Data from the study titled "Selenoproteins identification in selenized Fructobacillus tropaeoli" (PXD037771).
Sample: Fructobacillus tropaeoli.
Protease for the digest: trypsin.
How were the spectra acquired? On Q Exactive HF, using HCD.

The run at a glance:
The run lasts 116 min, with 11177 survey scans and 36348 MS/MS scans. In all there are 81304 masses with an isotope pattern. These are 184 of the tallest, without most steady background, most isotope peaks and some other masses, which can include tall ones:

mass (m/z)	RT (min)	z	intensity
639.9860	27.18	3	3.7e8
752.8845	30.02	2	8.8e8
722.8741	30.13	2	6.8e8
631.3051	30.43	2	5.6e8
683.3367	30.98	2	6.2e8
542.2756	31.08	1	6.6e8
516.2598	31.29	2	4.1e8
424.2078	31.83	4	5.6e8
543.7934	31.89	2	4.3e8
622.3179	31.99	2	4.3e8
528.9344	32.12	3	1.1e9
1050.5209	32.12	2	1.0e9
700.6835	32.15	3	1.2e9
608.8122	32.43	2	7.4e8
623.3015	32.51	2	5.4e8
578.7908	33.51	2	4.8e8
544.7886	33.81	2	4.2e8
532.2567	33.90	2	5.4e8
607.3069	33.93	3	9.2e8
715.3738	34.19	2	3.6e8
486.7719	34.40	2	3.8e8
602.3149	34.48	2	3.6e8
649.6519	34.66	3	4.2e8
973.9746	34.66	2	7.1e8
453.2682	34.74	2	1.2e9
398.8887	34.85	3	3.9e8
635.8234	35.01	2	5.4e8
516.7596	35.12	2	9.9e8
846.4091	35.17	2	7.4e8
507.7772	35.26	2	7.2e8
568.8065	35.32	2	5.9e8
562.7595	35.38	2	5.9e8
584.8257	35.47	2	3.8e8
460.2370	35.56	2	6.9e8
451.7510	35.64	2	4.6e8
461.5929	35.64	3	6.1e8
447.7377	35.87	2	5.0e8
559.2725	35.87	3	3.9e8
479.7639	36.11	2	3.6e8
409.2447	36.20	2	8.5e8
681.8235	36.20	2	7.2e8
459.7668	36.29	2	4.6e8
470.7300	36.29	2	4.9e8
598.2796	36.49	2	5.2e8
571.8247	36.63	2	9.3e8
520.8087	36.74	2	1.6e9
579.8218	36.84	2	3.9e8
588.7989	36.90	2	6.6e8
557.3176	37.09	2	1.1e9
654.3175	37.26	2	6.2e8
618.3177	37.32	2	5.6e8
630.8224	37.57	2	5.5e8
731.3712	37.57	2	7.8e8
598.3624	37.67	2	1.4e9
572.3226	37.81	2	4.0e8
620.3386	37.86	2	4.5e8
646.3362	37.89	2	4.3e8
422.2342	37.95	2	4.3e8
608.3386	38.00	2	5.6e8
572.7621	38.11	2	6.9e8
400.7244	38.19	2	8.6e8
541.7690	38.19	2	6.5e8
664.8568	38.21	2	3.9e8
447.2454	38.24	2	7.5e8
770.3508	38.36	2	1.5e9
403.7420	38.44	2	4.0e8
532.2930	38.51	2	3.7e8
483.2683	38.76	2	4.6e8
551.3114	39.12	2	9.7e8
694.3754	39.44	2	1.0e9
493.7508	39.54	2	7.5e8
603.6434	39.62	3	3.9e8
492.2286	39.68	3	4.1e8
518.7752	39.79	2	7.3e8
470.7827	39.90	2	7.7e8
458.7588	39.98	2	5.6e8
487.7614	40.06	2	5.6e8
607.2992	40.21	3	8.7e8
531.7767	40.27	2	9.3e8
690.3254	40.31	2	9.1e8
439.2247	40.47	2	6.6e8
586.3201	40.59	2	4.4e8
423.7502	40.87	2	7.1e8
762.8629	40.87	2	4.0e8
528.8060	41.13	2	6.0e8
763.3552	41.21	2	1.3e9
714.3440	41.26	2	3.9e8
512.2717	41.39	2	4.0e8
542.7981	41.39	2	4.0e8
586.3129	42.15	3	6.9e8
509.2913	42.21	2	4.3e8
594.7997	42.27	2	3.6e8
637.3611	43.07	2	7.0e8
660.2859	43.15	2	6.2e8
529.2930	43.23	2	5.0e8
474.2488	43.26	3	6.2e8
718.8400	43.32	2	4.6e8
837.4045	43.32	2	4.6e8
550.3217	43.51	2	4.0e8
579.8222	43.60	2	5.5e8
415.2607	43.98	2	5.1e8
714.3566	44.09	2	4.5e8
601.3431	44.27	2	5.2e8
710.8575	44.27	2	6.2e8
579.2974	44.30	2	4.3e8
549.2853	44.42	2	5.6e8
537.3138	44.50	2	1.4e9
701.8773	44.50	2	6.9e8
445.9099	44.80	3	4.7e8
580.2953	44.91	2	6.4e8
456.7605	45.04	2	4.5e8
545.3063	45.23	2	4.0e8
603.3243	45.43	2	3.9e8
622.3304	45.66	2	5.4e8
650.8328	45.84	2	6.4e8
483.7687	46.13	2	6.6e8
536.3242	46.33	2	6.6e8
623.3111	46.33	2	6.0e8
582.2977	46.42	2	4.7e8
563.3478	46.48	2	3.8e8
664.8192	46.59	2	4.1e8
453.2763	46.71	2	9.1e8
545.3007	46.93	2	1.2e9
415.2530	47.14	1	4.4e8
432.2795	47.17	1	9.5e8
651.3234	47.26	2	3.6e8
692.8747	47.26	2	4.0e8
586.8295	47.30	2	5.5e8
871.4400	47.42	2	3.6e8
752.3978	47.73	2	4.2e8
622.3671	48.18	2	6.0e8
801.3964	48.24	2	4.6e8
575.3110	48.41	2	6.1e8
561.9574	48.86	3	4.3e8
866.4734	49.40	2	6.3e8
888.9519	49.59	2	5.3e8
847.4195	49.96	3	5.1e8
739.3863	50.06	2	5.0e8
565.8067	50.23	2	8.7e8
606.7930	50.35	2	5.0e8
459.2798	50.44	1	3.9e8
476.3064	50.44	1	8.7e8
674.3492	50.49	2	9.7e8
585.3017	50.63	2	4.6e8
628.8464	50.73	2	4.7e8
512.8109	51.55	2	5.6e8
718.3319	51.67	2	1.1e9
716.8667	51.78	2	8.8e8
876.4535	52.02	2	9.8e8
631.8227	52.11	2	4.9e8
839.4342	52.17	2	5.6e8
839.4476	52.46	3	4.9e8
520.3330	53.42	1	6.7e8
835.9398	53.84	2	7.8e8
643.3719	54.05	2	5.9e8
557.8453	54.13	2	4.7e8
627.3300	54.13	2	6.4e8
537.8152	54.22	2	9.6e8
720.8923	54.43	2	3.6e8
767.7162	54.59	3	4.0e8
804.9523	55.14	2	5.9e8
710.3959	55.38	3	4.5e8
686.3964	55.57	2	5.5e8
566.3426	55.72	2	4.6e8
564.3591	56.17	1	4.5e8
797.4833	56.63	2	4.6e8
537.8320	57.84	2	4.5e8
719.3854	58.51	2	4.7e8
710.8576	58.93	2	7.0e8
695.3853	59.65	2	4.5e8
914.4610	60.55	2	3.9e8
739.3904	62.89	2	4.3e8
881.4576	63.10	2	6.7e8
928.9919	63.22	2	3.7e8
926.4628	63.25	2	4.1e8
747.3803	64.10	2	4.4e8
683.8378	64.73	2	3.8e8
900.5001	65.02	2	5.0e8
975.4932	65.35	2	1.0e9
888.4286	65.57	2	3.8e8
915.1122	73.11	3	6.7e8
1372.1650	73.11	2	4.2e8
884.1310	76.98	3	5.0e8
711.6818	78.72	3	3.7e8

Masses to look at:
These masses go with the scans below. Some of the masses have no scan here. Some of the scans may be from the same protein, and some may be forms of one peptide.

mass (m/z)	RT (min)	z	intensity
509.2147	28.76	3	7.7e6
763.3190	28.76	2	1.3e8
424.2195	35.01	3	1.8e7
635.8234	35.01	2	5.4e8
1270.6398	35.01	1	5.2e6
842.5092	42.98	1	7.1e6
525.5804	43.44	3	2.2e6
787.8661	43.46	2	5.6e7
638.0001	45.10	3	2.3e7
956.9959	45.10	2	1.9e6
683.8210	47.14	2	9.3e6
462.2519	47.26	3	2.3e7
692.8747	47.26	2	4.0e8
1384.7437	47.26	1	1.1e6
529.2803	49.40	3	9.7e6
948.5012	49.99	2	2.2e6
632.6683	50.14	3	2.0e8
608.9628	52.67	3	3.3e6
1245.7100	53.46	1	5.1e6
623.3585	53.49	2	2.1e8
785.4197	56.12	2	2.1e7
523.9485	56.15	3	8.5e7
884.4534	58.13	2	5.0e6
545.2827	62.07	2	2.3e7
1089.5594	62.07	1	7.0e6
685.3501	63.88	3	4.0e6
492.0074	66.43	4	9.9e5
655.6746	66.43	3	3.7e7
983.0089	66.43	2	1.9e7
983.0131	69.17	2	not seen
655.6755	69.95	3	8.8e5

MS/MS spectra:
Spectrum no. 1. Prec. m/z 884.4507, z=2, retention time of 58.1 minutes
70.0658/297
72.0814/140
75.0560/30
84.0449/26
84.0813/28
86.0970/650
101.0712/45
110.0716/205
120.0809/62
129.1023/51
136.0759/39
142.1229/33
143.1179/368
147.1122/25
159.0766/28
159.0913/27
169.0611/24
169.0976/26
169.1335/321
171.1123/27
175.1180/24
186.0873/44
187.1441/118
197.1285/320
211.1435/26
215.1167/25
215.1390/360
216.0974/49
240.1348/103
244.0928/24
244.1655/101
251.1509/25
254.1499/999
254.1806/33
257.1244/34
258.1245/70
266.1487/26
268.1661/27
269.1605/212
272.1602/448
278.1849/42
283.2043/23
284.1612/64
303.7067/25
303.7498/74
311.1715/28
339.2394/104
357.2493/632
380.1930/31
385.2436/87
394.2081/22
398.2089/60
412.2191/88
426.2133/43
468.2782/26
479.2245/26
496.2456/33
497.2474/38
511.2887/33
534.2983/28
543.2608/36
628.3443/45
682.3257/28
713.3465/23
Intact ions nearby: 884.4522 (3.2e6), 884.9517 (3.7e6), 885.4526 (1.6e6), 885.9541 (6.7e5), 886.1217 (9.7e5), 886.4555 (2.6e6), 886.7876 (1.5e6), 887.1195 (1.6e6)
Likeliest peptide: LTGIPVSQMGASDIEHL, 75%
What each peak is: 254.1499 = b3-H2O; 86.0970 = Imm-L/I; 357.2493 = a4; 272.1602 = b3; 143.1179 = GI-CO internal; 215.1390 = b2; 197.1285 = b2-H2O; 70.0658 = Imm-P; 269.1605 = y2; 110.0716 = Imm-H; 72.0814 = Imm-V; 187.1441 = a2; 244.1655 = a3; 412.2191 = PVSQ internal; 385.2436 = b4; 284.1612 = PVS internal; 216.0974 = SQ internal; 101.0712 = Imm-Q; 543.2608 = PVSQM internal; 511.2887 = y4; 380.1930 = y3-H2O; 159.0766 = TG internal; 171.1123 = GI internal; 268.1661 = GIP internal; 211.1435 = IP internal; 266.1487 = PVS-H2O internal; 84.0449 = Imm-E-H2O; 251.1509 = y2-H2O; 713.3465 = y6

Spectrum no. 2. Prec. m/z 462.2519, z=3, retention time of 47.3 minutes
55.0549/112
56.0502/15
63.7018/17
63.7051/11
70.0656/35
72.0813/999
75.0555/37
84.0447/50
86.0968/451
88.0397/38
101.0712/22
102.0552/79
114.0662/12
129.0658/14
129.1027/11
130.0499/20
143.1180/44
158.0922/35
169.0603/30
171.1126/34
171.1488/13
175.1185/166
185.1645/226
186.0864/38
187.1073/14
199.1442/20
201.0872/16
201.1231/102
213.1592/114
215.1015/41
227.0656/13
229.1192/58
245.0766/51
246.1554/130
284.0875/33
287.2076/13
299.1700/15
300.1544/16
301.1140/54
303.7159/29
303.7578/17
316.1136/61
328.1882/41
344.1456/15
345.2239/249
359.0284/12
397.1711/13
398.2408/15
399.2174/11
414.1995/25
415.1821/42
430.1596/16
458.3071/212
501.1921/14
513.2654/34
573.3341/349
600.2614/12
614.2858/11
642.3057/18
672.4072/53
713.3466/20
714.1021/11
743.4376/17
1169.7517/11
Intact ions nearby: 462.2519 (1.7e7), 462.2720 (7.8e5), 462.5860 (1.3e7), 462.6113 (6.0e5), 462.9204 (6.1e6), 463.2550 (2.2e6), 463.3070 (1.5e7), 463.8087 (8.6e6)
Likeliest peptide: VIGQDEAVDLVAR, 99%
What each peak is: 72.0813 = Imm-V; 86.0968 = Imm-L/I; 573.3341 = y5; 345.2239 = y3; 185.1645 = a2; 458.3071 = y4; 175.1185 = y1; 246.1554 = y2; 213.1592 = b2; 201.1231 = DL-CO internal; 102.0552 = Imm-E; 316.1136 = DEA internal; 229.1192 = DL internal; 301.1140 = GQD internal; 672.4072 = y6; 245.0766 = DE internal; 84.0447 = Imm-E-H2O; 143.1180 = IG-CO internal; 415.1821 = DEAV internal; 328.1882 = y6-NH3^2+; 215.1015 = VD internal; 186.0864 = GQ internal; 88.0397 = Imm-D; 158.0922 = y1-NH3; 171.1126 = IG internal; 513.2654 = b5; 414.1995 = IGQD internal; 101.0712 = Imm-Q; 713.3466 = b7; 642.3057 = b6; 743.4376 = y7; 201.0872 = EA internal; 300.1544 = EAV internal; 398.2408 = b4; 299.1700 = IGQ internal; 187.1073 = VD-CO internal; 227.0656 = DE-H2O internal

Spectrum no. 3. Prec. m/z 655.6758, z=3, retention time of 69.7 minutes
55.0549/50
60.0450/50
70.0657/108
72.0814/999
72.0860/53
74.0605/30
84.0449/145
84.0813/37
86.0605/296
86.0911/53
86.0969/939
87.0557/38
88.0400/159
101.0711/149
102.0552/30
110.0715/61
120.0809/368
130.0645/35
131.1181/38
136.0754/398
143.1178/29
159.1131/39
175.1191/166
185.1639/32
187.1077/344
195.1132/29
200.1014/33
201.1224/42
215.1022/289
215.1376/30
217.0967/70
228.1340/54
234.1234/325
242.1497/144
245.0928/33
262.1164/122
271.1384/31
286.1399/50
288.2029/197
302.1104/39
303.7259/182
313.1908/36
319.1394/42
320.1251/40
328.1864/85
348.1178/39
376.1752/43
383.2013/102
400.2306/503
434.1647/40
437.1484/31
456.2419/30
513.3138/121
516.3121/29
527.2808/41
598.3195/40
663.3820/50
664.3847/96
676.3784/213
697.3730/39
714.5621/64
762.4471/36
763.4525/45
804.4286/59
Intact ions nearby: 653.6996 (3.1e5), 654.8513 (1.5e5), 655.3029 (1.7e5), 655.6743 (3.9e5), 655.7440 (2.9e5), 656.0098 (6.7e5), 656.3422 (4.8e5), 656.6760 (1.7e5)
Likeliest peptide: DVLQAAVDYSVQYIPQR, 99%
What each peak is: 72.0814 = Imm-V; 86.0969 = Imm-L/I; 400.2306 = y3; 136.0754 = Imm-Y; 187.1077 = a2; 215.1022 = b2; 676.3784 = y5; 175.1191 = y1; 88.0400 = a1; 101.0711 = Imm-Q; 84.0449 = Imm-Q-NH3; 242.1497 = LQ internal; 513.3138 = y4; 70.0657 = Imm-P; 383.2013 = y3-NH3; 328.1864 = b3; 804.4286 = y6; 228.1340 = VQ internal; 60.0450 = Imm-S; 286.1399 = AVD internal; 527.2808 = b5; 598.3195 = b6; 200.1014 = QA internal; 271.1384 = QAA internal; 456.2419 = b4
Likely co-fragmented peptide: NFGDLVFIDLR [z=2] - 262.1164 = b2; 288.2029 = y2; 319.1394 = b3; 434.1647 = b4; 516.3121 = y4; 663.3820 = y5; 762.4471 = y6

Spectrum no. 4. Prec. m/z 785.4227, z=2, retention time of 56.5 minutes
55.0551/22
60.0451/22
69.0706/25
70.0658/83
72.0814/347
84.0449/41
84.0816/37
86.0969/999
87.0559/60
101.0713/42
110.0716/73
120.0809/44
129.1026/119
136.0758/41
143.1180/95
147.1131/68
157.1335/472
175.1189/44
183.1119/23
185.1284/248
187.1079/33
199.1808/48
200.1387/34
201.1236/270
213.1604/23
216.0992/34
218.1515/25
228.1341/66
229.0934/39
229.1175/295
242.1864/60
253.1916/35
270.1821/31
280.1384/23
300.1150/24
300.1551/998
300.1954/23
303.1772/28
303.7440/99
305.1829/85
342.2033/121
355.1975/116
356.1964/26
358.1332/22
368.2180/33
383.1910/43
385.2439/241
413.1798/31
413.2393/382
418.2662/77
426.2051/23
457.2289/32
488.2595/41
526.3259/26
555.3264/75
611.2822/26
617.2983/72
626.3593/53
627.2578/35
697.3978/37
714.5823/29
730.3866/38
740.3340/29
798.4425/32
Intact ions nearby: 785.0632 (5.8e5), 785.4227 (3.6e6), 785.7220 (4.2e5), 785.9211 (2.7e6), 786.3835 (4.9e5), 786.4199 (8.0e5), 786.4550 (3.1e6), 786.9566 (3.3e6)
Likeliest peptide: AIDLIDMTAAHLSAK, 99%
What each peak is: 86.0969 = Imm-L/I; 300.1551 = b3; 157.1335 = a2; 413.2393 = b4; 229.1175 = ID internal; 201.1236 = y2-NH3; 185.1284 = b2; 385.2439 = a4; 342.2033 = IDL internal; 129.1026 = y1-H2O; 305.1829 = y3; 418.2662 = y4; 555.3264 = y5; 110.0716 = Imm-H; 147.1131 = y1; 626.3593 = y6; 84.0816 = Imm-K-NH3; 697.3978 = y7; 200.1387 = y2-H2O; 798.4425 = y8; 457.2289 = DLID internal; 526.3259 = b5; 218.1515 = y2; 280.1384 = AAH internal; 60.0451 = Imm-S

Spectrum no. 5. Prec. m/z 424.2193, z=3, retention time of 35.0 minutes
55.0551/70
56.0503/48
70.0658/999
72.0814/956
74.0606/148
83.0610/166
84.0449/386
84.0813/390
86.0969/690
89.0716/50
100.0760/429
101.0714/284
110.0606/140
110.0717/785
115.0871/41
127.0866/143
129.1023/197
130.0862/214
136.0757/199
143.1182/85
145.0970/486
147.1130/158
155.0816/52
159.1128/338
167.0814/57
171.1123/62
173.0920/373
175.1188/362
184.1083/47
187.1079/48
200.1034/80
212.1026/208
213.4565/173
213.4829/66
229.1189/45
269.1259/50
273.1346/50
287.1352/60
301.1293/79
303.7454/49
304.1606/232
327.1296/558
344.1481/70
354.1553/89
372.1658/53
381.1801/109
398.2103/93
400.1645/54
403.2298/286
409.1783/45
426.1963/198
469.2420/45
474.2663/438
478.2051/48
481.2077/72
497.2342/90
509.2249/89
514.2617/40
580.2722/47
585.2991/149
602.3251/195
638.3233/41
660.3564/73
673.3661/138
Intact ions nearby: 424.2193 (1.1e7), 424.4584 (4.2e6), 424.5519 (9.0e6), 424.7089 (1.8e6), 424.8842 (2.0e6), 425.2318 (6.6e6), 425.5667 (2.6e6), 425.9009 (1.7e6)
Likeliest peptide: ATPNDVAQAVER, 99%
What each peak is: 70.0658 = Imm-P; 72.0814 = Imm-V; 327.1296 = PND internal; 145.0970 = a2; 474.2663 = y4; 84.0449 = Imm-E-H2O; 173.0920 = b2; 175.1188 = y1; 403.2298 = y3; 101.0714 = Imm-Q; 304.1606 = y2; 426.1963 = PNDV internal; 602.3251 = y5; 585.2991 = y5-NH3; 74.0606 = Imm-T; 673.3661 = y6; 497.2342 = PNDVA internal; 481.2077 = b5-H2O; 287.1352 = y2-NH3; 155.0816 = b2-H2O; 580.2722 = b6-H2O

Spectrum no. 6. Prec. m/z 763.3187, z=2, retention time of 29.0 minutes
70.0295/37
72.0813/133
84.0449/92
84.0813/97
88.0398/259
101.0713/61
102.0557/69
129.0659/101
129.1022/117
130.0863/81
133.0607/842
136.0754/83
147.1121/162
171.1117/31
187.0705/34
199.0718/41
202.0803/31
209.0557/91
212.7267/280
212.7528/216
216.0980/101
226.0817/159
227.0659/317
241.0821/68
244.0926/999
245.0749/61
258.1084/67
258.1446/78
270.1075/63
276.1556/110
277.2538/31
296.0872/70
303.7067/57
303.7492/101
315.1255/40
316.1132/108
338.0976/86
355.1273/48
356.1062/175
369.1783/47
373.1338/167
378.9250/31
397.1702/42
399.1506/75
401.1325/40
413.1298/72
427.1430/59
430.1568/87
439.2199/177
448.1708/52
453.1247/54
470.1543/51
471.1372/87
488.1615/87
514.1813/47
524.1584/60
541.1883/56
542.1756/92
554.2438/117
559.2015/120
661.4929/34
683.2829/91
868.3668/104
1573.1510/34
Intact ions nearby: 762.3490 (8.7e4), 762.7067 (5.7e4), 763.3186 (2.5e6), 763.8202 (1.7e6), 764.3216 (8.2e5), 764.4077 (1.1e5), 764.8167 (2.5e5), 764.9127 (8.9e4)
Likeliest peptide: DQEDAVGQEDYEK, 95%
What each peak is: 244.0926 = b2; 227.0659 = b2-NH3; 88.0398 = a1; 439.2199 = y3; 356.1062 = b3-NH3; 373.1338 = b3; 147.1121 = y1; 226.0817 = b2-H2O; 72.0813 = Imm-V; 559.2015 = b5; 554.2438 = y4; 129.1022 = y1-H2O; 276.1556 = y2; 316.1132 = EDA internal; 868.3668 = y7; 216.0980 = a2; 84.0813 = Imm-K-NH3; 84.0449 = Imm-E-H2O; 542.1756 = b5-NH3; 683.2829 = y5; 471.1372 = b4-NH3; 488.1615 = b4; 430.1568 = GQED internal; 136.0754 = Imm-Y; 130.0863 = y1-NH3; 258.1446 = y2-H2O; 102.0557 = Imm-E; 258.1084 = QE internal; 245.0749 = ED internal; 101.0713 = Imm-Q; 541.1883 = b5-H2O; 470.1543 = b4-H2O; 355.1273 = b3-H2O; 397.1702 = y6-H2O^2+; 187.0705 = DA internal; 171.1117 = AV internal

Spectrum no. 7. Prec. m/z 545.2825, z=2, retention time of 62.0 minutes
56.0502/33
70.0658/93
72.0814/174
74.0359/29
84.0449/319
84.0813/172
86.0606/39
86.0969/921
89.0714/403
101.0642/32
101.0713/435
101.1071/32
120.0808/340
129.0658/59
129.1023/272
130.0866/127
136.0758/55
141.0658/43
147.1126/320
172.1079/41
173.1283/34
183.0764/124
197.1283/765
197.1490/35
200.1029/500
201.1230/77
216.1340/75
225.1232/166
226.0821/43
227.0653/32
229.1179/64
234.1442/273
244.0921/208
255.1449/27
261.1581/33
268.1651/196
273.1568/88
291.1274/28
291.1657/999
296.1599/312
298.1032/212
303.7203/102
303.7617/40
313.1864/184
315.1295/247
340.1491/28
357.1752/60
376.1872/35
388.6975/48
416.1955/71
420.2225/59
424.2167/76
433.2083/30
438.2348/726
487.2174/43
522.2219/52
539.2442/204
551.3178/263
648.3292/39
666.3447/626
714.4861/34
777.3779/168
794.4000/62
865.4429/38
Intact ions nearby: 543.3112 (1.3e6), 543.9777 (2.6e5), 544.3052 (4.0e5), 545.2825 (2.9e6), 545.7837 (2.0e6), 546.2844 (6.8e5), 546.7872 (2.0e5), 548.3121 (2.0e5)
Likeliest peptide: (pyro)-QLAQDLFGSK, 99%
What each peak is: 291.1657 = y3; 86.0969 = Imm-L/I; 197.1283 = a2; 438.2348 = y4; 666.3447 = y6; 200.1029 = AQ internal; 101.0713 = Imm-Q; 120.0808 = Imm-F; 147.1126 = y1; 84.0449 = a1; 296.1599 = b3; 234.1442 = y2; 129.1023 = y1-H2O; 551.3178 = y5; 315.1295 = AQD internal; 244.0921 = QD internal; 539.2442 = b5; 268.1651 = a3; 313.1864 = LAQ internal; 84.0813 = Imm-K-NH3; 777.3779 = y7-NH3; 225.1232 = b2; 130.0866 = y1-NH3; 273.1568 = y3-H2O; 201.1230 = DL-CO internal; 424.2167 = b4; 216.1340 = y2-H2O; 229.1179 = DL internal; 794.4000 = y7; 357.1752 = QDL internal; 420.2225 = y4-H2O; 522.2219 = b5-NH3; 388.6975 = y7-H2O^2+; 172.1079 = AQ-CO internal; 648.3292 = y6-H2O; 865.4429 = y8; 376.1872 = DLF internal; 261.1581 = LF internal; 101.1071 = Imm-K; 433.2083 = DLFG internal

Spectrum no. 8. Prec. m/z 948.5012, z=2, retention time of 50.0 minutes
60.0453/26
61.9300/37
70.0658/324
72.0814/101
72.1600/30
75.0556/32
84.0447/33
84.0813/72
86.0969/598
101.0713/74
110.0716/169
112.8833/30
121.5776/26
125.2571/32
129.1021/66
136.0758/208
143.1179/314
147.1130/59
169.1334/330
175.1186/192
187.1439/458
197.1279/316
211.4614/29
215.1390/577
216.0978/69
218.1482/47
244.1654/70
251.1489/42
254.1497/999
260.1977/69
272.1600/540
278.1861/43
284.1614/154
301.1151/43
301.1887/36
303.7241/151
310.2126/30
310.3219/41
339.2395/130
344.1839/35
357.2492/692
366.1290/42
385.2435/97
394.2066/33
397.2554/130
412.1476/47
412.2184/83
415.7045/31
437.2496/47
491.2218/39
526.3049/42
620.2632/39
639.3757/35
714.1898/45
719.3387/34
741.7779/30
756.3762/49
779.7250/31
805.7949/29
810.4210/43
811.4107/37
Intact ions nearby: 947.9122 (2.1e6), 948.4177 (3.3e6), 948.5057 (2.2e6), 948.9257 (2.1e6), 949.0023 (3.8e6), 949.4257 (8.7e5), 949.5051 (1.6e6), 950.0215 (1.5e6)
Likeliest peptide: LTGIPVSQMGASDIEHLK, 90%
What each peak is: 254.1497 = b3-H2O; 357.2492 = a4; 86.0969 = Imm-L/I; 215.1390 = b2; 272.1600 = b3; 187.1439 = a2; 70.0658 = Imm-P; 197.1279 = b2-H2O; 110.0716 = Imm-H; 284.1614 = PVS internal; 397.2554 = y3; 72.0814 = Imm-V; 385.2435 = b4; 412.2184 = PVSQ internal; 101.0713 = Imm-Q; 84.0813 = Imm-K-NH3; 244.1654 = a3; 216.0978 = SQ internal; 260.1977 = y2; 129.1021 = y1-H2O; 147.1130 = y1; 756.3762 = y14^2+; 251.1489 = HL internal; 526.3049 = y4; 639.3757 = y5; 84.0447 = Imm-E-H2O; 310.2126 = IPV internal; 60.0453 = Imm-S

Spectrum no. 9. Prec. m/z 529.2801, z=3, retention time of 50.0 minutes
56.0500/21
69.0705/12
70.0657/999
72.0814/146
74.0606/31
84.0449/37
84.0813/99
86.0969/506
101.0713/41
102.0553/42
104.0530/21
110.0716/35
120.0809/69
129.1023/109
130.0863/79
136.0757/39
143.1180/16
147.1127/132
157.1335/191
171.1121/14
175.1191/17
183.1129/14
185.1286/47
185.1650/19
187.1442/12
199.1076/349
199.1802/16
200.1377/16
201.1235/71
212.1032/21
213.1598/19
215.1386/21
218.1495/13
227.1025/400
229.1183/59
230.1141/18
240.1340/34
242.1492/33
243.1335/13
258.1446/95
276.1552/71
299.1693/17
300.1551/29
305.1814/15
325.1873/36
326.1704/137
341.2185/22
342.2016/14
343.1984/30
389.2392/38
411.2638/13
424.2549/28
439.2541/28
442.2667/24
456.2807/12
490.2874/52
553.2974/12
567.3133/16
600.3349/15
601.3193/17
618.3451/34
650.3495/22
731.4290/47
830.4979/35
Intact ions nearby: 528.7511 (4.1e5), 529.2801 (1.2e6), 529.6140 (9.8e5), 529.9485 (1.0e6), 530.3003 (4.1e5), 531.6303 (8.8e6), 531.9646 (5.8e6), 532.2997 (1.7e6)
Compared with scan 4, this peptide measures about 15.99 Da heavier. The peaks in common include that scan's b2, b3, y1, y2 and y3.
Likeliest peptide: AIDLIDM(ox)TAAHLSAK, 90%
What each peak is: 86.0969 = Imm-L/I; 157.1335 = a2; 147.1127 = y1; 129.1023 = y1-H2O; 84.0813 = Imm-K-NH3; 130.0863 = y1-NH3; 201.1235 = y2-NH3; 185.1286 = b2; 110.0716 = Imm-H; 74.0606 = y1^2+; 300.1551 = b3; 104.0530 = Imm-M; 200.1377 = y2-H2O; 305.1814 = y3; 342.2016 = IDL internal; 218.1495 = y2

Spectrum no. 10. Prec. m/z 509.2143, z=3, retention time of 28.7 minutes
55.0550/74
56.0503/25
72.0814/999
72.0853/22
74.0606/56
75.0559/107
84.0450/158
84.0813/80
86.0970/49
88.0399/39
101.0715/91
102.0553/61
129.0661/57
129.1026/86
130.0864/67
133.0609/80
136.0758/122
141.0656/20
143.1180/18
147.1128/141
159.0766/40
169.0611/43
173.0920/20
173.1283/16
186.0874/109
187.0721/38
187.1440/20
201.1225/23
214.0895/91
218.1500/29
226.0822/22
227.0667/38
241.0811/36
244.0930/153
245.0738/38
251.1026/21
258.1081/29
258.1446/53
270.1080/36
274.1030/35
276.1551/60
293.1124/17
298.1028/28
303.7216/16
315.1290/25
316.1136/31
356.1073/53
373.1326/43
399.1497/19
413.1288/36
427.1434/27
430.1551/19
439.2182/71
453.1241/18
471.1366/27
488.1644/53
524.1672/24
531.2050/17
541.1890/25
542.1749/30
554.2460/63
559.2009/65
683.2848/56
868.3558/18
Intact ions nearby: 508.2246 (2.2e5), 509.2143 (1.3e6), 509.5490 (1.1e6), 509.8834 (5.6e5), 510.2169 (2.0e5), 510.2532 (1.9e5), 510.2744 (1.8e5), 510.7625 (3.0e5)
The same neutral mass as scan 6, in a different charge state and at about the same time. Shared peaks include scan 6's b4, b5, y1, y2, y3, y4, y5 and y7.
Likeliest peptide: DQEDAVGQEDYEK, 99%
What each peak is: 72.0814 = Imm-V; 84.0450 = Imm-E-H2O; 244.0930 = b2; 147.1128 = y1; 136.0758 = Imm-Y; 186.0874 = GQ internal; 101.0715 = Imm-Q; 129.1026 = y1-H2O; 84.0813 = Imm-K-NH3; 439.2182 = y3; 130.0864 = y1-NH3; 559.2009 = b5; 554.2460 = y4; 102.0553 = Imm-E; 276.1551 = y2; 683.2848 = y5; 74.0606 = y1^2+; 488.1644 = b4; 258.1446 = y2-H2O; 356.1073 = b3-NH3; 373.1326 = b3; 159.0766 = DA-CO internal; 88.0399 = a1; 187.0721 = DA internal; 227.0667 = b2-NH3; 316.1136 = EDA internal; 542.1749 = b5-NH3; 258.1081 = QE internal; 298.1028 = EDA-H2O internal; 471.1366 = b4-NH3; 541.1890 = b5-H2O; 315.1290 = GQE internal; 226.0822 = b2-H2O; 430.1551 = GQED internal; 868.3558 = y7; 531.2050 = a5; 293.1124 = YE internal

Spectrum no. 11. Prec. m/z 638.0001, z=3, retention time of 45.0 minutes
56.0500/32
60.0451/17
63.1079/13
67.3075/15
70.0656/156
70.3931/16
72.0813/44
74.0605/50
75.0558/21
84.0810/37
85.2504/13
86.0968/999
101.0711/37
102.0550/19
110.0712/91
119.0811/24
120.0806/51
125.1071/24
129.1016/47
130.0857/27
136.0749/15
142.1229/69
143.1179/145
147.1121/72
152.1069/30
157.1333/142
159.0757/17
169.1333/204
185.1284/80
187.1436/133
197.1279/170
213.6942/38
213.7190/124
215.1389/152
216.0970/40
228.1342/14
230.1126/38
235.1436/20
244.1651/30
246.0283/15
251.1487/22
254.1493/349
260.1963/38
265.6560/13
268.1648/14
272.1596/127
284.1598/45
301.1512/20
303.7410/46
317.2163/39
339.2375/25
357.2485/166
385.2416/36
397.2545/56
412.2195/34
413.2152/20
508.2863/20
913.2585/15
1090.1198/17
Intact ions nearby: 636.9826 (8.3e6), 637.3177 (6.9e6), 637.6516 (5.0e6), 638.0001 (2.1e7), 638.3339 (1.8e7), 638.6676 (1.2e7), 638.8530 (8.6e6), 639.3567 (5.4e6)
Relative to scan 8, the neutral mass is about 15.99 Da heavier. The peaks in common include that scan's b2, b3, b4, y1, y2 and y3.
Likeliest peptide: LTGIPVSQM(ox)GASDIEHLK, 90%
What each peak is: 86.0968 = Imm-L/I; 254.1493 = b3-H2O; 197.1279 = b2-H2O; 357.2485 = a4; 70.0656 = Imm-P; 215.1389 = b2; 187.1436 = a2; 272.1596 = b3; 110.0712 = Imm-H; 147.1121 = y1; 397.2545 = y3; 74.0605 = y1^2+; 129.1016 = y1-H2O; 284.1598 = PVS internal; 72.0813 = Imm-V; 216.0970 = SQ internal; 260.1963 = y2; 84.0810 = Imm-K-NH3; 101.0711 = Imm-Q; 385.2416 = b4; 412.2195 = y7-H2O^2+; 244.1651 = a3; 130.0857 = y1-NH3; 251.1487 = HL internal; 508.2863 = y4-H2O; 102.0550 = Imm-E; 60.0451 = Imm-S; 159.0757 = TG internal; 268.1648 = GIP internal

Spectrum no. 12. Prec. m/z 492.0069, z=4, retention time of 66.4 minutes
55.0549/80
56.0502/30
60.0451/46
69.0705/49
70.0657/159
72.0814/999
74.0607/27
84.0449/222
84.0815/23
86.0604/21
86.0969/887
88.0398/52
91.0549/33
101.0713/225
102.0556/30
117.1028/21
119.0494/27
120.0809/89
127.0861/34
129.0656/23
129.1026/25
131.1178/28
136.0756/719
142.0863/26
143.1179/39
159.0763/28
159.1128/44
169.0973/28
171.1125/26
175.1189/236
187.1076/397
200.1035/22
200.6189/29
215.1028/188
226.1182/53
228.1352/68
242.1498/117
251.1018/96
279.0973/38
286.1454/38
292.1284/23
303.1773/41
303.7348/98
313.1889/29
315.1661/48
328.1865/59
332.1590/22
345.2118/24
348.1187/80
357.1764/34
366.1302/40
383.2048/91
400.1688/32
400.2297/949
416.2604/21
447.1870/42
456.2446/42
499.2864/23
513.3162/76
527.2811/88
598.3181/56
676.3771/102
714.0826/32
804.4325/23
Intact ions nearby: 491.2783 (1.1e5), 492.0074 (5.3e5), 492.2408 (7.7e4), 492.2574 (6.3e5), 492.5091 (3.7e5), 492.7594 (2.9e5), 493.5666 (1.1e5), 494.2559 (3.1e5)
Same neutral mass as scan 3, at another charge, but 3 min earlier. The peaks in common include that scan's b4, b5, b6, y1, y3, y4, y5 and y6.
Likeliest peptide: DVLQAAVDYSVQYIPQR, 99%
What each peak is: 72.0814 = Imm-V; 400.2297 = y3; 86.0969 = Imm-L/I; 136.0756 = Imm-Y; 187.1076 = a2; 175.1189 = y1; 101.0713 = Imm-Q; 84.0449 = Imm-Q-NH3; 215.1028 = b2; 70.0657 = Imm-P; 242.1498 = LQ internal; 676.3771 = y5; 251.1018 = YS internal; 383.2048 = y3-NH3; 527.2811 = b5; 348.1187 = DYS-H2O internal; 513.3162 = y4; 228.1352 = VQ internal; 328.1865 = b3; 598.3181 = b6; 226.1182 = PQ internal; 88.0398 = a1; 315.1661 = SVQ internal; 60.0451 = Imm-S; 456.2446 = b4; 303.1773 = y2; 366.1302 = DYS internal; 143.1179 = AV-CO internal; 279.0973 = DY internal; 357.1764 = AAVD internal; 313.1889 = LQA internal; 200.6189 = y3^2+; 171.1125 = AV internal; 292.1284 = QY internal; 804.4325 = y6; 499.2864 = a5; 200.1035 = QA internal

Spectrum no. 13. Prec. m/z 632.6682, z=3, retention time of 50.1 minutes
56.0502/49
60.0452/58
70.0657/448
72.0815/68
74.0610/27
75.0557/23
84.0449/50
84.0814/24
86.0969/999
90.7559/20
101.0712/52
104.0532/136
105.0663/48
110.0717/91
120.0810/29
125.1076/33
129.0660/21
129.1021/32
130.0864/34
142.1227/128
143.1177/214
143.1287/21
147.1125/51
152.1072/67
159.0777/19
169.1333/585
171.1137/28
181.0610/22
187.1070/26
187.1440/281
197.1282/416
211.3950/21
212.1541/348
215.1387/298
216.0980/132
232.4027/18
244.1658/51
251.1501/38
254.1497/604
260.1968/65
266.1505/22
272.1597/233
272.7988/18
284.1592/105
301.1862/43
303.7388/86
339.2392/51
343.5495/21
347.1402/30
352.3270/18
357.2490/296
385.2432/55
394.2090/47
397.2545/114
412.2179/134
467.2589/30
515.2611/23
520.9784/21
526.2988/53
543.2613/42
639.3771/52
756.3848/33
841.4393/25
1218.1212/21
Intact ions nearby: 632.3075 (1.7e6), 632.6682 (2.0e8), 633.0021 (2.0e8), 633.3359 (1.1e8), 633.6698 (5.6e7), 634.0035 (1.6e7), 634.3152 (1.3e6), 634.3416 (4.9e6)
Same neutral mass as scan 8, in a different charge state and at about the same time. Shared peaks include that scan's b3, b4, y1, y2, y3, y4, y5 and y14^2+.
Likeliest peptide: LTGIPVSQMGASDIEHLK, 99%
What each peak is: 86.0969 = Imm-L/I; 254.1497 = b3-H2O; 70.0657 = Imm-P; 197.1282 = b2-H2O; 215.1387 = b2; 357.2490 = a4; 187.1440 = a2; 272.1597 = b3; 143.1177 = GI-CO internal; 104.0532 = Imm-M; 412.2179 = y7-H2O^2+; 216.0980 = SQ internal; 397.2545 = y3; 284.1592 = PVS internal; 110.0717 = Imm-H; 72.0815 = Imm-V; 260.1968 = y2; 60.0452 = Imm-S; 385.2432 = b4; 526.2988 = y4; 639.3771 = y5; 101.0712 = Imm-Q; 244.1658 = a3; 147.1125 = y1; 84.0449 = Imm-E-H2O; 543.2613 = PVSQM internal; 251.1501 = HL internal; 130.0864 = y1-NH3; 756.3848 = y14^2+; 129.1021 = y1-H2O; 347.1402 = SQM internal; 171.1137 = GI internal; 74.0610 = y1^2+; 187.1070 = VS internal; 841.4393 = y7; 84.0814 = Imm-K-NH3; 266.1505 = PVS-H2O internal; 129.0660 = GA internal; 159.0777 = TG internal

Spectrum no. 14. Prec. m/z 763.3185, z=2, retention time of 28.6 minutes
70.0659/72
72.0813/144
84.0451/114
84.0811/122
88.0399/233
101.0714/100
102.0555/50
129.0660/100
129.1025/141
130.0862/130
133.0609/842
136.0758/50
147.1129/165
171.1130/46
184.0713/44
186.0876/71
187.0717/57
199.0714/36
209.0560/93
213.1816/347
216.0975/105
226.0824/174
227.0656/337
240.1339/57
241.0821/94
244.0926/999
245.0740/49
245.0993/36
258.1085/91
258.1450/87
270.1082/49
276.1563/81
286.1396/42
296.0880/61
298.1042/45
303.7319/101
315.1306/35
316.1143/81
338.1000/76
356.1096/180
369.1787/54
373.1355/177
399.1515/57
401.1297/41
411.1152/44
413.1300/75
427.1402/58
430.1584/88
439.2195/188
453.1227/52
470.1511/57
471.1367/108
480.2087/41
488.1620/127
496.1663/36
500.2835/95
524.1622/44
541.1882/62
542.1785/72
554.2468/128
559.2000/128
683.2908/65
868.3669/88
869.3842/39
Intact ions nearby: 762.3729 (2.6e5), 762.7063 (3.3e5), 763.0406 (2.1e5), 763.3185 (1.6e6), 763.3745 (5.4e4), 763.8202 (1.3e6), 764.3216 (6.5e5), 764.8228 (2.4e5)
Same precursor as scan 6 and at about the same time. Shared peaks include scan 6's b4, b5, y1, y2, y3, y4, y5 and y7.
Likeliest peptide: DQEDAVGQEDYEK, 98%
What each peak is: 244.0926 = b2; 227.0656 = b2-NH3; 88.0399 = a1; 439.2195 = y3; 356.1096 = b3-NH3; 373.1355 = b3; 226.0824 = b2-H2O; 147.1129 = y1; 72.0813 = Imm-V; 129.1025 = y1-H2O; 130.0862 = y1-NH3; 554.2468 = y4; 559.2000 = b5; 488.1620 = b4; 84.0811 = Imm-K-NH3; 84.0451 = Imm-E-H2O; 471.1367 = b4-NH3; 216.0975 = a2; 101.0714 = Imm-Q; 258.1085 = QE internal; 868.3669 = y7; 430.1584 = GQED internal; 258.1450 = y2-H2O; 316.1143 = EDA internal; 276.1563 = y2; 542.1785 = b5-NH3; 186.0876 = GQ internal; 683.2908 = y5; 541.1882 = b5-H2O; 187.0717 = DA internal; 470.1511 = b4-H2O; 136.0758 = Imm-Y; 102.0555 = Imm-E; 171.1130 = AV internal; 298.1042 = EDA-H2O internal; 286.1396 = DAV internal; 315.1306 = GQE internal

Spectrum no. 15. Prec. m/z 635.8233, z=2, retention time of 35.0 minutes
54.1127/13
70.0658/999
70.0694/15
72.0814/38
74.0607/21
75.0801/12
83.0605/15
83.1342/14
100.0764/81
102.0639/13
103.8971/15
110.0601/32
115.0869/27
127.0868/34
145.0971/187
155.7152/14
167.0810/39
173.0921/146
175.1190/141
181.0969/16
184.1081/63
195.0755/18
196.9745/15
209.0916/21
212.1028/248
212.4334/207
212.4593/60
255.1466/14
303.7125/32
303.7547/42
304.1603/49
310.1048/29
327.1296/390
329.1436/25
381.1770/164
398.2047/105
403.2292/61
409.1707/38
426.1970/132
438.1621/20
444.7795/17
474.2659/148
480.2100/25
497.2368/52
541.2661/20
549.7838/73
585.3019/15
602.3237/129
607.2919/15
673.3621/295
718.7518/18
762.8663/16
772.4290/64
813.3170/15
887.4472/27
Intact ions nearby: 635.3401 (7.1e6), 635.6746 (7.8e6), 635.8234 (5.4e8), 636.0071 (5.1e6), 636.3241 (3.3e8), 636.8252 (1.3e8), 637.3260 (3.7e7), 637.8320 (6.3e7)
The same neutral mass as scan 5, at another charge and at about the same time. Recurring here: that scan's b2, y1, y2, y3, y4, y5 and y6.
Likeliest peptide: ATPNDVAQAVER, 99%
What each peak is: 70.0658 = Imm-P; 327.1296 = PND internal; 673.3621 = y6; 212.1028 = PN internal; 145.0971 = a2; 474.2659 = y4; 173.0921 = b2; 175.1190 = y1; 426.1970 = PNDV internal; 602.3237 = y5; 549.7838 = y10^2+; 772.4290 = y7; 184.1081 = PN-CO internal; 403.2292 = y3; 497.2368 = PNDVA internal; 304.1603 = y2; 72.0814 = Imm-V; 887.4472 = y8; 329.1436 = NDV internal; 74.0607 = Imm-T; 541.2661 = y10-NH3^2+; 585.3019 = y5-NH3

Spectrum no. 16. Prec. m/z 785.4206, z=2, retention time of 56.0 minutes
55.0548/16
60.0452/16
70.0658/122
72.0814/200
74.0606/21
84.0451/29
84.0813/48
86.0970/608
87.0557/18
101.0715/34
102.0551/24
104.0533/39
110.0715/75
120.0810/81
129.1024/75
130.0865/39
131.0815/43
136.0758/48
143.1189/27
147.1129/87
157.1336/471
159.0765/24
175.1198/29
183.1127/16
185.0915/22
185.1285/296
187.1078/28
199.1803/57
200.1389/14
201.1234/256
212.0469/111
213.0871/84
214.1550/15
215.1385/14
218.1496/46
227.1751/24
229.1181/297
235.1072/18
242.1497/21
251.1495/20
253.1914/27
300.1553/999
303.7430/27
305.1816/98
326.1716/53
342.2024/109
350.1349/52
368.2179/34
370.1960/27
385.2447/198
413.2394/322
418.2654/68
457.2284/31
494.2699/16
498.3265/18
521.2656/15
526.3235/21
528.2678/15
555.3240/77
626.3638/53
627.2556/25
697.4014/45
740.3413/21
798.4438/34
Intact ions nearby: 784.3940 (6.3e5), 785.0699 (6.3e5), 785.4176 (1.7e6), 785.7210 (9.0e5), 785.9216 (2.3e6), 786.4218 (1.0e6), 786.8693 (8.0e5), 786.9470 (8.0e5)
Same precursor as scan 4 and at about the same time. Shared peaks include scan 4's y1, y2, y3, y4, y5, y6, y7 and y8.
Likeliest peptide: AIDLIDMTAAHLSAK, 99%
What each peak is: 300.1553 = b3; 86.0970 = Imm-L/I; 157.1336 = a2; 413.2394 = b4; 229.1181 = ID internal; 185.1285 = b2; 201.1234 = y2-NH3; 385.2447 = a4; 342.2024 = IDL internal; 305.1816 = y3; 147.1129 = y1; 555.3240 = y5; 110.0715 = Imm-H; 129.1024 = y1-H2O; 418.2654 = y4; 199.1803 = LI-CO internal; 626.3638 = y6; 84.0813 = Imm-K-NH3; 218.1496 = y2; 697.4014 = y7; 131.0815 = SA-CO internal; 130.0865 = y1-NH3; 104.0533 = Imm-M; 798.4438 = y8; 457.2284 = DLID internal; 227.1751 = LI internal; 159.0765 = SA internal; 74.0606 = Imm-T; 526.3235 = b5; 251.1495 = HL internal; 498.3265 = a5; 60.0452 = Imm-S; 200.1389 = y2-H2O

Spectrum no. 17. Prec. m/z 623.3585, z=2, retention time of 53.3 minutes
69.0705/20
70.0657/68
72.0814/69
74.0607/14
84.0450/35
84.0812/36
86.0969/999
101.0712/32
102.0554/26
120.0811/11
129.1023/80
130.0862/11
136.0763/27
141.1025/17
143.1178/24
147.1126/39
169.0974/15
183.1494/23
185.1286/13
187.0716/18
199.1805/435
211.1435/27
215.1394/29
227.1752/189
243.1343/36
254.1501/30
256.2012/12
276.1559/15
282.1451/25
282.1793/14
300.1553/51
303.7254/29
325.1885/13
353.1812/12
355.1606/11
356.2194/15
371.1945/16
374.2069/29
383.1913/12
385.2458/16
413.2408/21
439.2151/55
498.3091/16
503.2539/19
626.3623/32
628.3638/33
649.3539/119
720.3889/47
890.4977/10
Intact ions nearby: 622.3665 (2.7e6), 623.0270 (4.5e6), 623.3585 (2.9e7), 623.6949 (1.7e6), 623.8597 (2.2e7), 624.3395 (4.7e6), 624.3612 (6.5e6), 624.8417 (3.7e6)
Likeliest peptide: ILEGIAPLYEK, 99%
What each peak is: 86.0969 = Imm-L/I; 199.1805 = a2; 227.1752 = b2; 649.3539 = y5; 129.1023 = y1-H2O; 70.0657 = Imm-P; 439.2151 = y3; 300.1553 = LEG internal; 720.3889 = y6; 147.1126 = y1; 243.1343 = LE internal; 84.0812 = Imm-K-NH3; 84.0450 = Imm-E-H2O; 215.1394 = LE-CO internal; 374.2069 = PLY internal; 136.0763 = Imm-Y; 211.1435 = PL internal; 102.0554 = Imm-E; 282.1451 = LEG-H2O internal; 183.1494 = PL-CO internal; 413.2408 = b4; 187.0716 = EG internal; 141.1025 = AP-CO internal; 385.2458 = a4; 371.1945 = EGIA internal; 276.1559 = y2; 169.0974 = AP internal; 356.2194 = b3; 282.1793 = IAP internal; 185.1286 = IA internal; 130.0862 = y1-NH3; 890.4977 = y8

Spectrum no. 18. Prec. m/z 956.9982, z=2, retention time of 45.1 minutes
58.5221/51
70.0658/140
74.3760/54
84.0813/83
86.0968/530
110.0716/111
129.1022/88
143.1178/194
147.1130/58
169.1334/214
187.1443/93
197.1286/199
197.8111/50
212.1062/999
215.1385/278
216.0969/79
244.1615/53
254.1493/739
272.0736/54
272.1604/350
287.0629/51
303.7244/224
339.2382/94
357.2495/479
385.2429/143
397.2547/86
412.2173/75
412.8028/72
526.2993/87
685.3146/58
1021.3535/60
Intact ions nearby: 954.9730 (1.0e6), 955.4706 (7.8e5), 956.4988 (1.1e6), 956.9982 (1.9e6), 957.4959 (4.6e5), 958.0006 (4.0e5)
Likeliest peptide: LTGIPVSQM(ox)GASDIEHLK selected as M+1, 90%
What each peak is: 254.1493 = b3-H2O; 86.0968 = Imm-L/I; 357.2495 = a4; 272.1604 = b3; 215.1385 = b2; 197.1286 = b2-H2O; 385.2429 = b4; 70.0658 = Imm-P; 110.0716 = Imm-H; 187.1443 = a2; 129.1022 = y1-H2O; 526.2993 = y4; 397.2547 = y3; 84.0813 = Imm-K-NH3; 216.0969 = SQ internal; 412.2173 = PVSQ internal; 147.1130 = y1; 244.1615 = a3

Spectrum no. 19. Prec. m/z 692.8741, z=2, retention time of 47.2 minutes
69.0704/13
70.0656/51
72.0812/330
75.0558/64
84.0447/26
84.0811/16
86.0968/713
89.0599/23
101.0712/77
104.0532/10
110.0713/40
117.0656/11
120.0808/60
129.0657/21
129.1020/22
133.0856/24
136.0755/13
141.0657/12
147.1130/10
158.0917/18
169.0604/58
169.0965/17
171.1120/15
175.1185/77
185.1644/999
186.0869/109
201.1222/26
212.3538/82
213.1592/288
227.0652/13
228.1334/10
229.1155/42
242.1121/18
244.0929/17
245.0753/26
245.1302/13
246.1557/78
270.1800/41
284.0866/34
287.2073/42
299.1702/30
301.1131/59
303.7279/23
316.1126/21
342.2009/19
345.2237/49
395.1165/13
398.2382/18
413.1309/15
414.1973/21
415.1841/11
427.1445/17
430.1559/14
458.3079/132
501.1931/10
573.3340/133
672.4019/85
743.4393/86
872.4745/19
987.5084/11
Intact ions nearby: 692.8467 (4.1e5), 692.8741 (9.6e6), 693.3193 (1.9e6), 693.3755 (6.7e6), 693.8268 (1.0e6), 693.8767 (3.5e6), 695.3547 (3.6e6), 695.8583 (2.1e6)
Same neutral mass as scan 2, in a different charge state and at about the same time. Recurring here: scan 2's b4, y1, y2, y3, y4, y5, y6 and y7.
Likeliest peptide: VIGQDEAVDLVAR, 99%
What each peak is: 185.1644 = a2; 86.0968 = Imm-L/I; 72.0812 = Imm-V; 213.1592 = b2; 573.3340 = y5; 458.3079 = y4; 186.0869 = GQ internal; 743.4393 = y7; 672.4019 = y6; 246.1557 = y2; 175.1185 = y1; 101.0712 = Imm-Q; 301.1131 = GQD internal; 345.2237 = y3; 229.1155 = DL internal; 270.1800 = b3; 299.1702 = IGQ internal; 201.1222 = DL-CO internal; 84.0447 = Imm-E-H2O; 245.0753 = DE internal; 316.1126 = DEA internal; 414.1973 = IGQD internal; 872.4745 = y8; 398.2382 = b4; 158.0917 = y1-NH3; 244.0929 = QD internal; 171.1120 = IG internal; 430.1559 = GQDE internal; 227.0652 = DE-H2O internal; 987.5084 = y9; 415.1841 = DEAV internal

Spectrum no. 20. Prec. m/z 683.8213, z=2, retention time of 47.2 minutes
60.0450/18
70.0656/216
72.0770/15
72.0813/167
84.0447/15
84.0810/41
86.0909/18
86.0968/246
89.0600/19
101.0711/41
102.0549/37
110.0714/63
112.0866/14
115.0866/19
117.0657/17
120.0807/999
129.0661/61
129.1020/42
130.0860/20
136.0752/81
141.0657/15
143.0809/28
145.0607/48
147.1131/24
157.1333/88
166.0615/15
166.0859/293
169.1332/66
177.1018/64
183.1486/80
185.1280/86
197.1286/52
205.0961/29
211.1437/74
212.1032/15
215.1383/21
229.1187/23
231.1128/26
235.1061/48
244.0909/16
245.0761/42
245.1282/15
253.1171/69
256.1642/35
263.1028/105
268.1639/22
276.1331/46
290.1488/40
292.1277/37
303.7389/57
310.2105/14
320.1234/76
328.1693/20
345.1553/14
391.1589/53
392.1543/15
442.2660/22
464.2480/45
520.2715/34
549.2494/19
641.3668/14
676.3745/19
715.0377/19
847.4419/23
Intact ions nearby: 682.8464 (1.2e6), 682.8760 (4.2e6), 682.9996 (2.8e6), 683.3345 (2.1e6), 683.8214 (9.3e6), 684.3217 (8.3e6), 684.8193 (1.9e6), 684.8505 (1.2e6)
Likeliest peptide: AGFDEGNRPIGSF, 99%
What each peak is: 120.0807 = Imm-F; 166.0859 = y1; 86.0968 = Imm-L/I; 70.0656 = Imm-P; 263.1028 = FD internal; 183.1486 = PI-CO internal; 320.1234 = GFD internal; 211.1437 = PI internal; 253.1171 = y2; 177.1018 = GF-CO internal; 129.0661 = b2; 391.1589 = b4; 145.0607 = GS internal; 235.1061 = y2-H2O; 276.1331 = b3; 245.0761 = DE internal; 101.0711 = a2; 292.1277 = y3-H2O; 102.0549 = Imm-E; 520.2715 = y5; 205.0961 = GF internal; 847.4419 = y8; 268.1639 = PIG internal; 328.1693 = GNR internal; 549.2494 = b11-NH3^2+; 676.3745 = y6; 60.0450 = Imm-S; 117.0657 = GS-CO internal; 84.0447 = Imm-E-H2O; 112.0866 = Imm-R-NH3

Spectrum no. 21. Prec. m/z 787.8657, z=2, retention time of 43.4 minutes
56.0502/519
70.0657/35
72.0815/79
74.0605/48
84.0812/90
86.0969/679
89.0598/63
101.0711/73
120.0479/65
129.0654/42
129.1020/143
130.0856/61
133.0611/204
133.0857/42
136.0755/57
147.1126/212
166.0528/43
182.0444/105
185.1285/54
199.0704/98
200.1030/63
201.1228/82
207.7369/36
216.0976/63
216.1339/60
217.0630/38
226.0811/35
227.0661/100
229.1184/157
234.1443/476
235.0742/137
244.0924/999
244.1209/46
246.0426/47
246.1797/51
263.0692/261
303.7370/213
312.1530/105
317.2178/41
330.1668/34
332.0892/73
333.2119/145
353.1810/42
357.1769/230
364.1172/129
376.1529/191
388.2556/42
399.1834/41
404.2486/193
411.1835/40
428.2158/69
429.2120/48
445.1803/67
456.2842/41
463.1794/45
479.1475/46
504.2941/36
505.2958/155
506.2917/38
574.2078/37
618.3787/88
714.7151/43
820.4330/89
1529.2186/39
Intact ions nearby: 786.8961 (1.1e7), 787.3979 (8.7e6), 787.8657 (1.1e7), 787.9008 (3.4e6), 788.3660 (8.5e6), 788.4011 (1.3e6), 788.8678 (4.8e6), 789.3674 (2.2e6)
Likeliest peptide: LDM(ox)SEYSDLTAVSK, 99%
What each peak is: 86.0969 = Imm-L/I; 234.1443 = y2; 147.1126 = y1; 404.2486 = y4; 376.1529 = b3; 229.1184 = b2; 505.2958 = y5; 333.2119 = y3; 129.1020 = y1-H2O; 364.1172 = M(ox)SE internal; 312.1530 = b3-CH4SO; 84.0812 = Imm-K-NH3; 820.4330 = y8; 618.3787 = y6; 201.1228 = a2; 72.0815 = Imm-V; 130.0856 = y1-NH3; 216.1339 = y2-H2O; 136.0755 = Imm-Y; 74.0605 = Imm-T; 463.1794 = b4; 399.1834 = b4-CH4SO; 574.2078 = b5-H2O; 330.1668 = DLT internal

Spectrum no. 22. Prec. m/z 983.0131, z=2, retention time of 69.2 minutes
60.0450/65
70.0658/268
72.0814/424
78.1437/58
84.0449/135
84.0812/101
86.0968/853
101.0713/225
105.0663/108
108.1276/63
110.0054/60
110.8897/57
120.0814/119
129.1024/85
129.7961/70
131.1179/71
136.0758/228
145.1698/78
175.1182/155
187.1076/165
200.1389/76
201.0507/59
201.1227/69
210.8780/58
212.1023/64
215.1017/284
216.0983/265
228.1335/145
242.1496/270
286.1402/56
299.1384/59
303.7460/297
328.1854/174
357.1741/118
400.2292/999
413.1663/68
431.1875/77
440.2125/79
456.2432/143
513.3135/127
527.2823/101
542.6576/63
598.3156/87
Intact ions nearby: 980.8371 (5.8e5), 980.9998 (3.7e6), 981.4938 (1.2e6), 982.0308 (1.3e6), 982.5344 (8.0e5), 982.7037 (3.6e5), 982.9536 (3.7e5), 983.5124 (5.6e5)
Same neutral mass as scan 3, in a different charge state. The peaks in common include scan 3's b2, b3, b4, b5, b6, y1, y3 and y4.
Likeliest peptide: DVLQAAVDYSVQYIPQR, 90%
What each peak is: 400.2292 = y3; 86.0968 = Imm-L/I; 72.0814 = Imm-V; 215.1017 = b2; 242.1496 = LQ internal; 70.0658 = Imm-P; 136.0758 = Imm-Y; 101.0713 = Imm-Q; 328.1854 = b3; 187.1076 = a2; 175.1182 = y1; 228.1335 = VQ internal; 456.2432 = b4; 84.0449 = Imm-Q-NH3; 513.3135 = y4; 357.1741 = AAVD internal; 527.2823 = b5; 598.3156 = b6; 200.1389 = VQ-CO internal; 60.0450 = Imm-S; 286.1402 = AVD internal

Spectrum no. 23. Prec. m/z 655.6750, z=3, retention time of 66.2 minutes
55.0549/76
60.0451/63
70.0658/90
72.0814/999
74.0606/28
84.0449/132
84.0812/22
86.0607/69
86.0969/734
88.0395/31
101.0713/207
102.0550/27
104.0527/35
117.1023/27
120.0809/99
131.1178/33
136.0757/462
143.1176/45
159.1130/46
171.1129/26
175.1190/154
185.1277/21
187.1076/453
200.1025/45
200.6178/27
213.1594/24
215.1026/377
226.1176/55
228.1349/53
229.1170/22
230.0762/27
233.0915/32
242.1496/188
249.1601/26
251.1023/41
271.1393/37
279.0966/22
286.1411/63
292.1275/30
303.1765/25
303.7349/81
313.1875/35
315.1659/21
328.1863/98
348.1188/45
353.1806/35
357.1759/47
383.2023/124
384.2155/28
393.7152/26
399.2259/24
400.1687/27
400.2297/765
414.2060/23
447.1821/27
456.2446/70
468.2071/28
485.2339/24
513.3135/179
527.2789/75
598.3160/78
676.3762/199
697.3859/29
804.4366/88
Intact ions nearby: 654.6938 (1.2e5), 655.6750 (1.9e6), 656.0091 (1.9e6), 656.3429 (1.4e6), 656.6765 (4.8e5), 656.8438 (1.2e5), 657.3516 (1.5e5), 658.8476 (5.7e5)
The same precursor as scan 3, but 3 min earlier. Recurring here: scan 3's b4, b5, b6, y1, y3, y4, y5 and y6.
Likeliest peptide: DVLQAAVDYSVQYIPQR, 99%
What each peak is: 72.0814 = Imm-V; 400.2297 = y3; 86.0969 = Imm-L/I; 136.0757 = Imm-Y; 187.1076 = a2; 215.1026 = b2; 101.0713 = Imm-Q; 676.3762 = y5; 242.1496 = LQ internal; 513.3135 = y4; 175.1190 = y1; 84.0449 = Imm-Q-NH3; 383.2023 = y3-NH3; 328.1863 = b3; 70.0658 = Imm-P; 804.4366 = y6; 598.3160 = b6; 527.2789 = b5; 456.2446 = b4; 286.1411 = AVD internal; 60.0451 = Imm-S; 226.1176 = PQ internal; 228.1349 = VQ internal; 357.1759 = AAVD internal; 200.1025 = QA internal; 143.1176 = AV-CO internal; 251.1023 = YS internal; 271.1393 = QAA internal; 313.1875 = LQA internal; 233.0915 = YS-H2O internal; 88.0395 = a1; 292.1275 = QY internal; 697.3859 = b7; 200.6178 = y3^2+; 171.1129 = AV internal; 303.1765 = y2; 213.1594 = VL internal; 279.0966 = DY internal; 315.1659 = SVQ internal

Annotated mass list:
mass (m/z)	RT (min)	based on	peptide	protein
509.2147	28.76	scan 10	DQEDAVGQEDYEK	ATP-binding subunit ClpA (ClpA) (A0A3F3H4L1)
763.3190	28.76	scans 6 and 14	DQEDAVGQEDYEK	ATP-binding subunit ClpA (ClpA) (A0A3F3H4L1)
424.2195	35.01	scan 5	ATPNDVAQAVER	ATP-binding subunit ClpA (ClpA) (A0A3F3H4L1)
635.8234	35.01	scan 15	ATPNDVAQAVER	ATP-binding subunit ClpA (ClpA) (A0A3F3H4L1)
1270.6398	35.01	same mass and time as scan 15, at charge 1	ATPNDVAQAVER	ATP-binding subunit ClpA (ClpA) (A0A3F3H4L1)
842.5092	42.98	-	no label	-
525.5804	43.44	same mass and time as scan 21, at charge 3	LDM(ox)SEYSDLTAVSK	ATP-binding subunit ClpA (ClpA) (A0A3F3H4L1)
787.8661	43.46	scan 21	LDM(ox)SEYSDLTAVSK	ATP-binding subunit ClpA (ClpA) (A0A3F3H4L1)
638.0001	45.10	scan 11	LTGIPVSQM(ox)GASDIEHLK	ATP-binding subunit ClpA (ClpA) (A0A3F3H4L1)
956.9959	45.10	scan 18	LTGIPVSQM(ox)GASDIEHLK selected as M+1	ATP-binding subunit ClpA (ClpA) (A0A3F3H4L1)
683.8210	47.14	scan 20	AGFDEGNRPIGSF	ATP-binding subunit ClpA (ClpA) (A0A3F3H4L1)
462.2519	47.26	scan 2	VIGQDEAVDLVAR	ATP-binding subunit ClpA (ClpA) (A0A3F3H4L1)
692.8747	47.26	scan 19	VIGQDEAVDLVAR	ATP-binding subunit ClpA (ClpA) (A0A3F3H4L1)
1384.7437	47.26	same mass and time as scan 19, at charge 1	VIGQDEAVDLVAR	ATP-binding subunit ClpA (ClpA) (A0A3F3H4L1)
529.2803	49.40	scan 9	AIDLIDM(ox)TAAHLSAK	ATP-binding subunit ClpA (ClpA) (A0A3F3H4L1)
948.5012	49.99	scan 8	LTGIPVSQMGASDIEHLK	ATP-binding subunit ClpA (ClpA) (A0A3F3H4L1)
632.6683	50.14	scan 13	LTGIPVSQMGASDIEHLK	ATP-binding subunit ClpA (ClpA) (A0A3F3H4L1)
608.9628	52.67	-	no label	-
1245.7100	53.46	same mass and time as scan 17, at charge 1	ILEGIAPLYEK	ATP-binding subunit ClpA (ClpA) (A0A3F3H4L1)
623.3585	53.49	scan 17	ILEGIAPLYEK	ATP-binding subunit ClpA (ClpA) (A0A3F3H4L1)
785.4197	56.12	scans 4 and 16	AIDLIDMTAAHLSAK	ATP-binding subunit ClpA (ClpA) (A0A3F3H4L1)
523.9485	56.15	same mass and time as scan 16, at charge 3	AIDLIDMTAAHLSAK	ATP-binding subunit ClpA (ClpA) (A0A3F3H4L1)
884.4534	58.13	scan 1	LTGIPVSQMGASDIEHL (uncertain)	ATP-binding subunit ClpA (ClpA) (A0A3F3H4L1), if the peptide is right
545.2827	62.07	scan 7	(pyro)-QLAQDLFGSK	ATP-binding subunit ClpA (ClpA) (A0A3F3H4L1)
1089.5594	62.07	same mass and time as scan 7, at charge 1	(pyro)-QLAQDLFGSK	ATP-binding subunit ClpA (ClpA) (A0A3F3H4L1)
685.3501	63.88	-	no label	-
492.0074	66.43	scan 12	DVLQAAVDYSVQYIPQR	ATP-binding subunit ClpA (ClpA) (A0A3F3H4L1)
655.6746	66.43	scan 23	DVLQAAVDYSVQYIPQR	ATP-binding subunit ClpA (ClpA) (A0A3F3H4L1)
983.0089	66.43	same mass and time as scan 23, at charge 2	DVLQAAVDYSVQYIPQR	ATP-binding subunit ClpA (ClpA) (A0A3F3H4L1)
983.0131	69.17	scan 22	DVLQAAVDYSVQYIPQR	ATP-binding subunit ClpA (ClpA) (A0A3F3H4L1)
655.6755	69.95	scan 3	DVLQAAVDYSVQYIPQR	ATP-binding subunit ClpA (ClpA) (A0A3F3H4L1)

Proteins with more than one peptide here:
- Scans 2, 3, 4, 5, 6, 7, 8, 9, 10, 11, 12, 13, 14, 15, 16, 17, 18, 19, 20, 21, 22 and 23: 10 peptides of ATP-binding subunit ClpA (ClpA) (FTRO_0080070, A0A3F3H4L1). These scans cover residues 277-287, 296-312, 318-332, 351-363, 389-418, 428-440, 447-459, 475-484 and 490-503 of its 720 residues. Scan 1 may belong here too.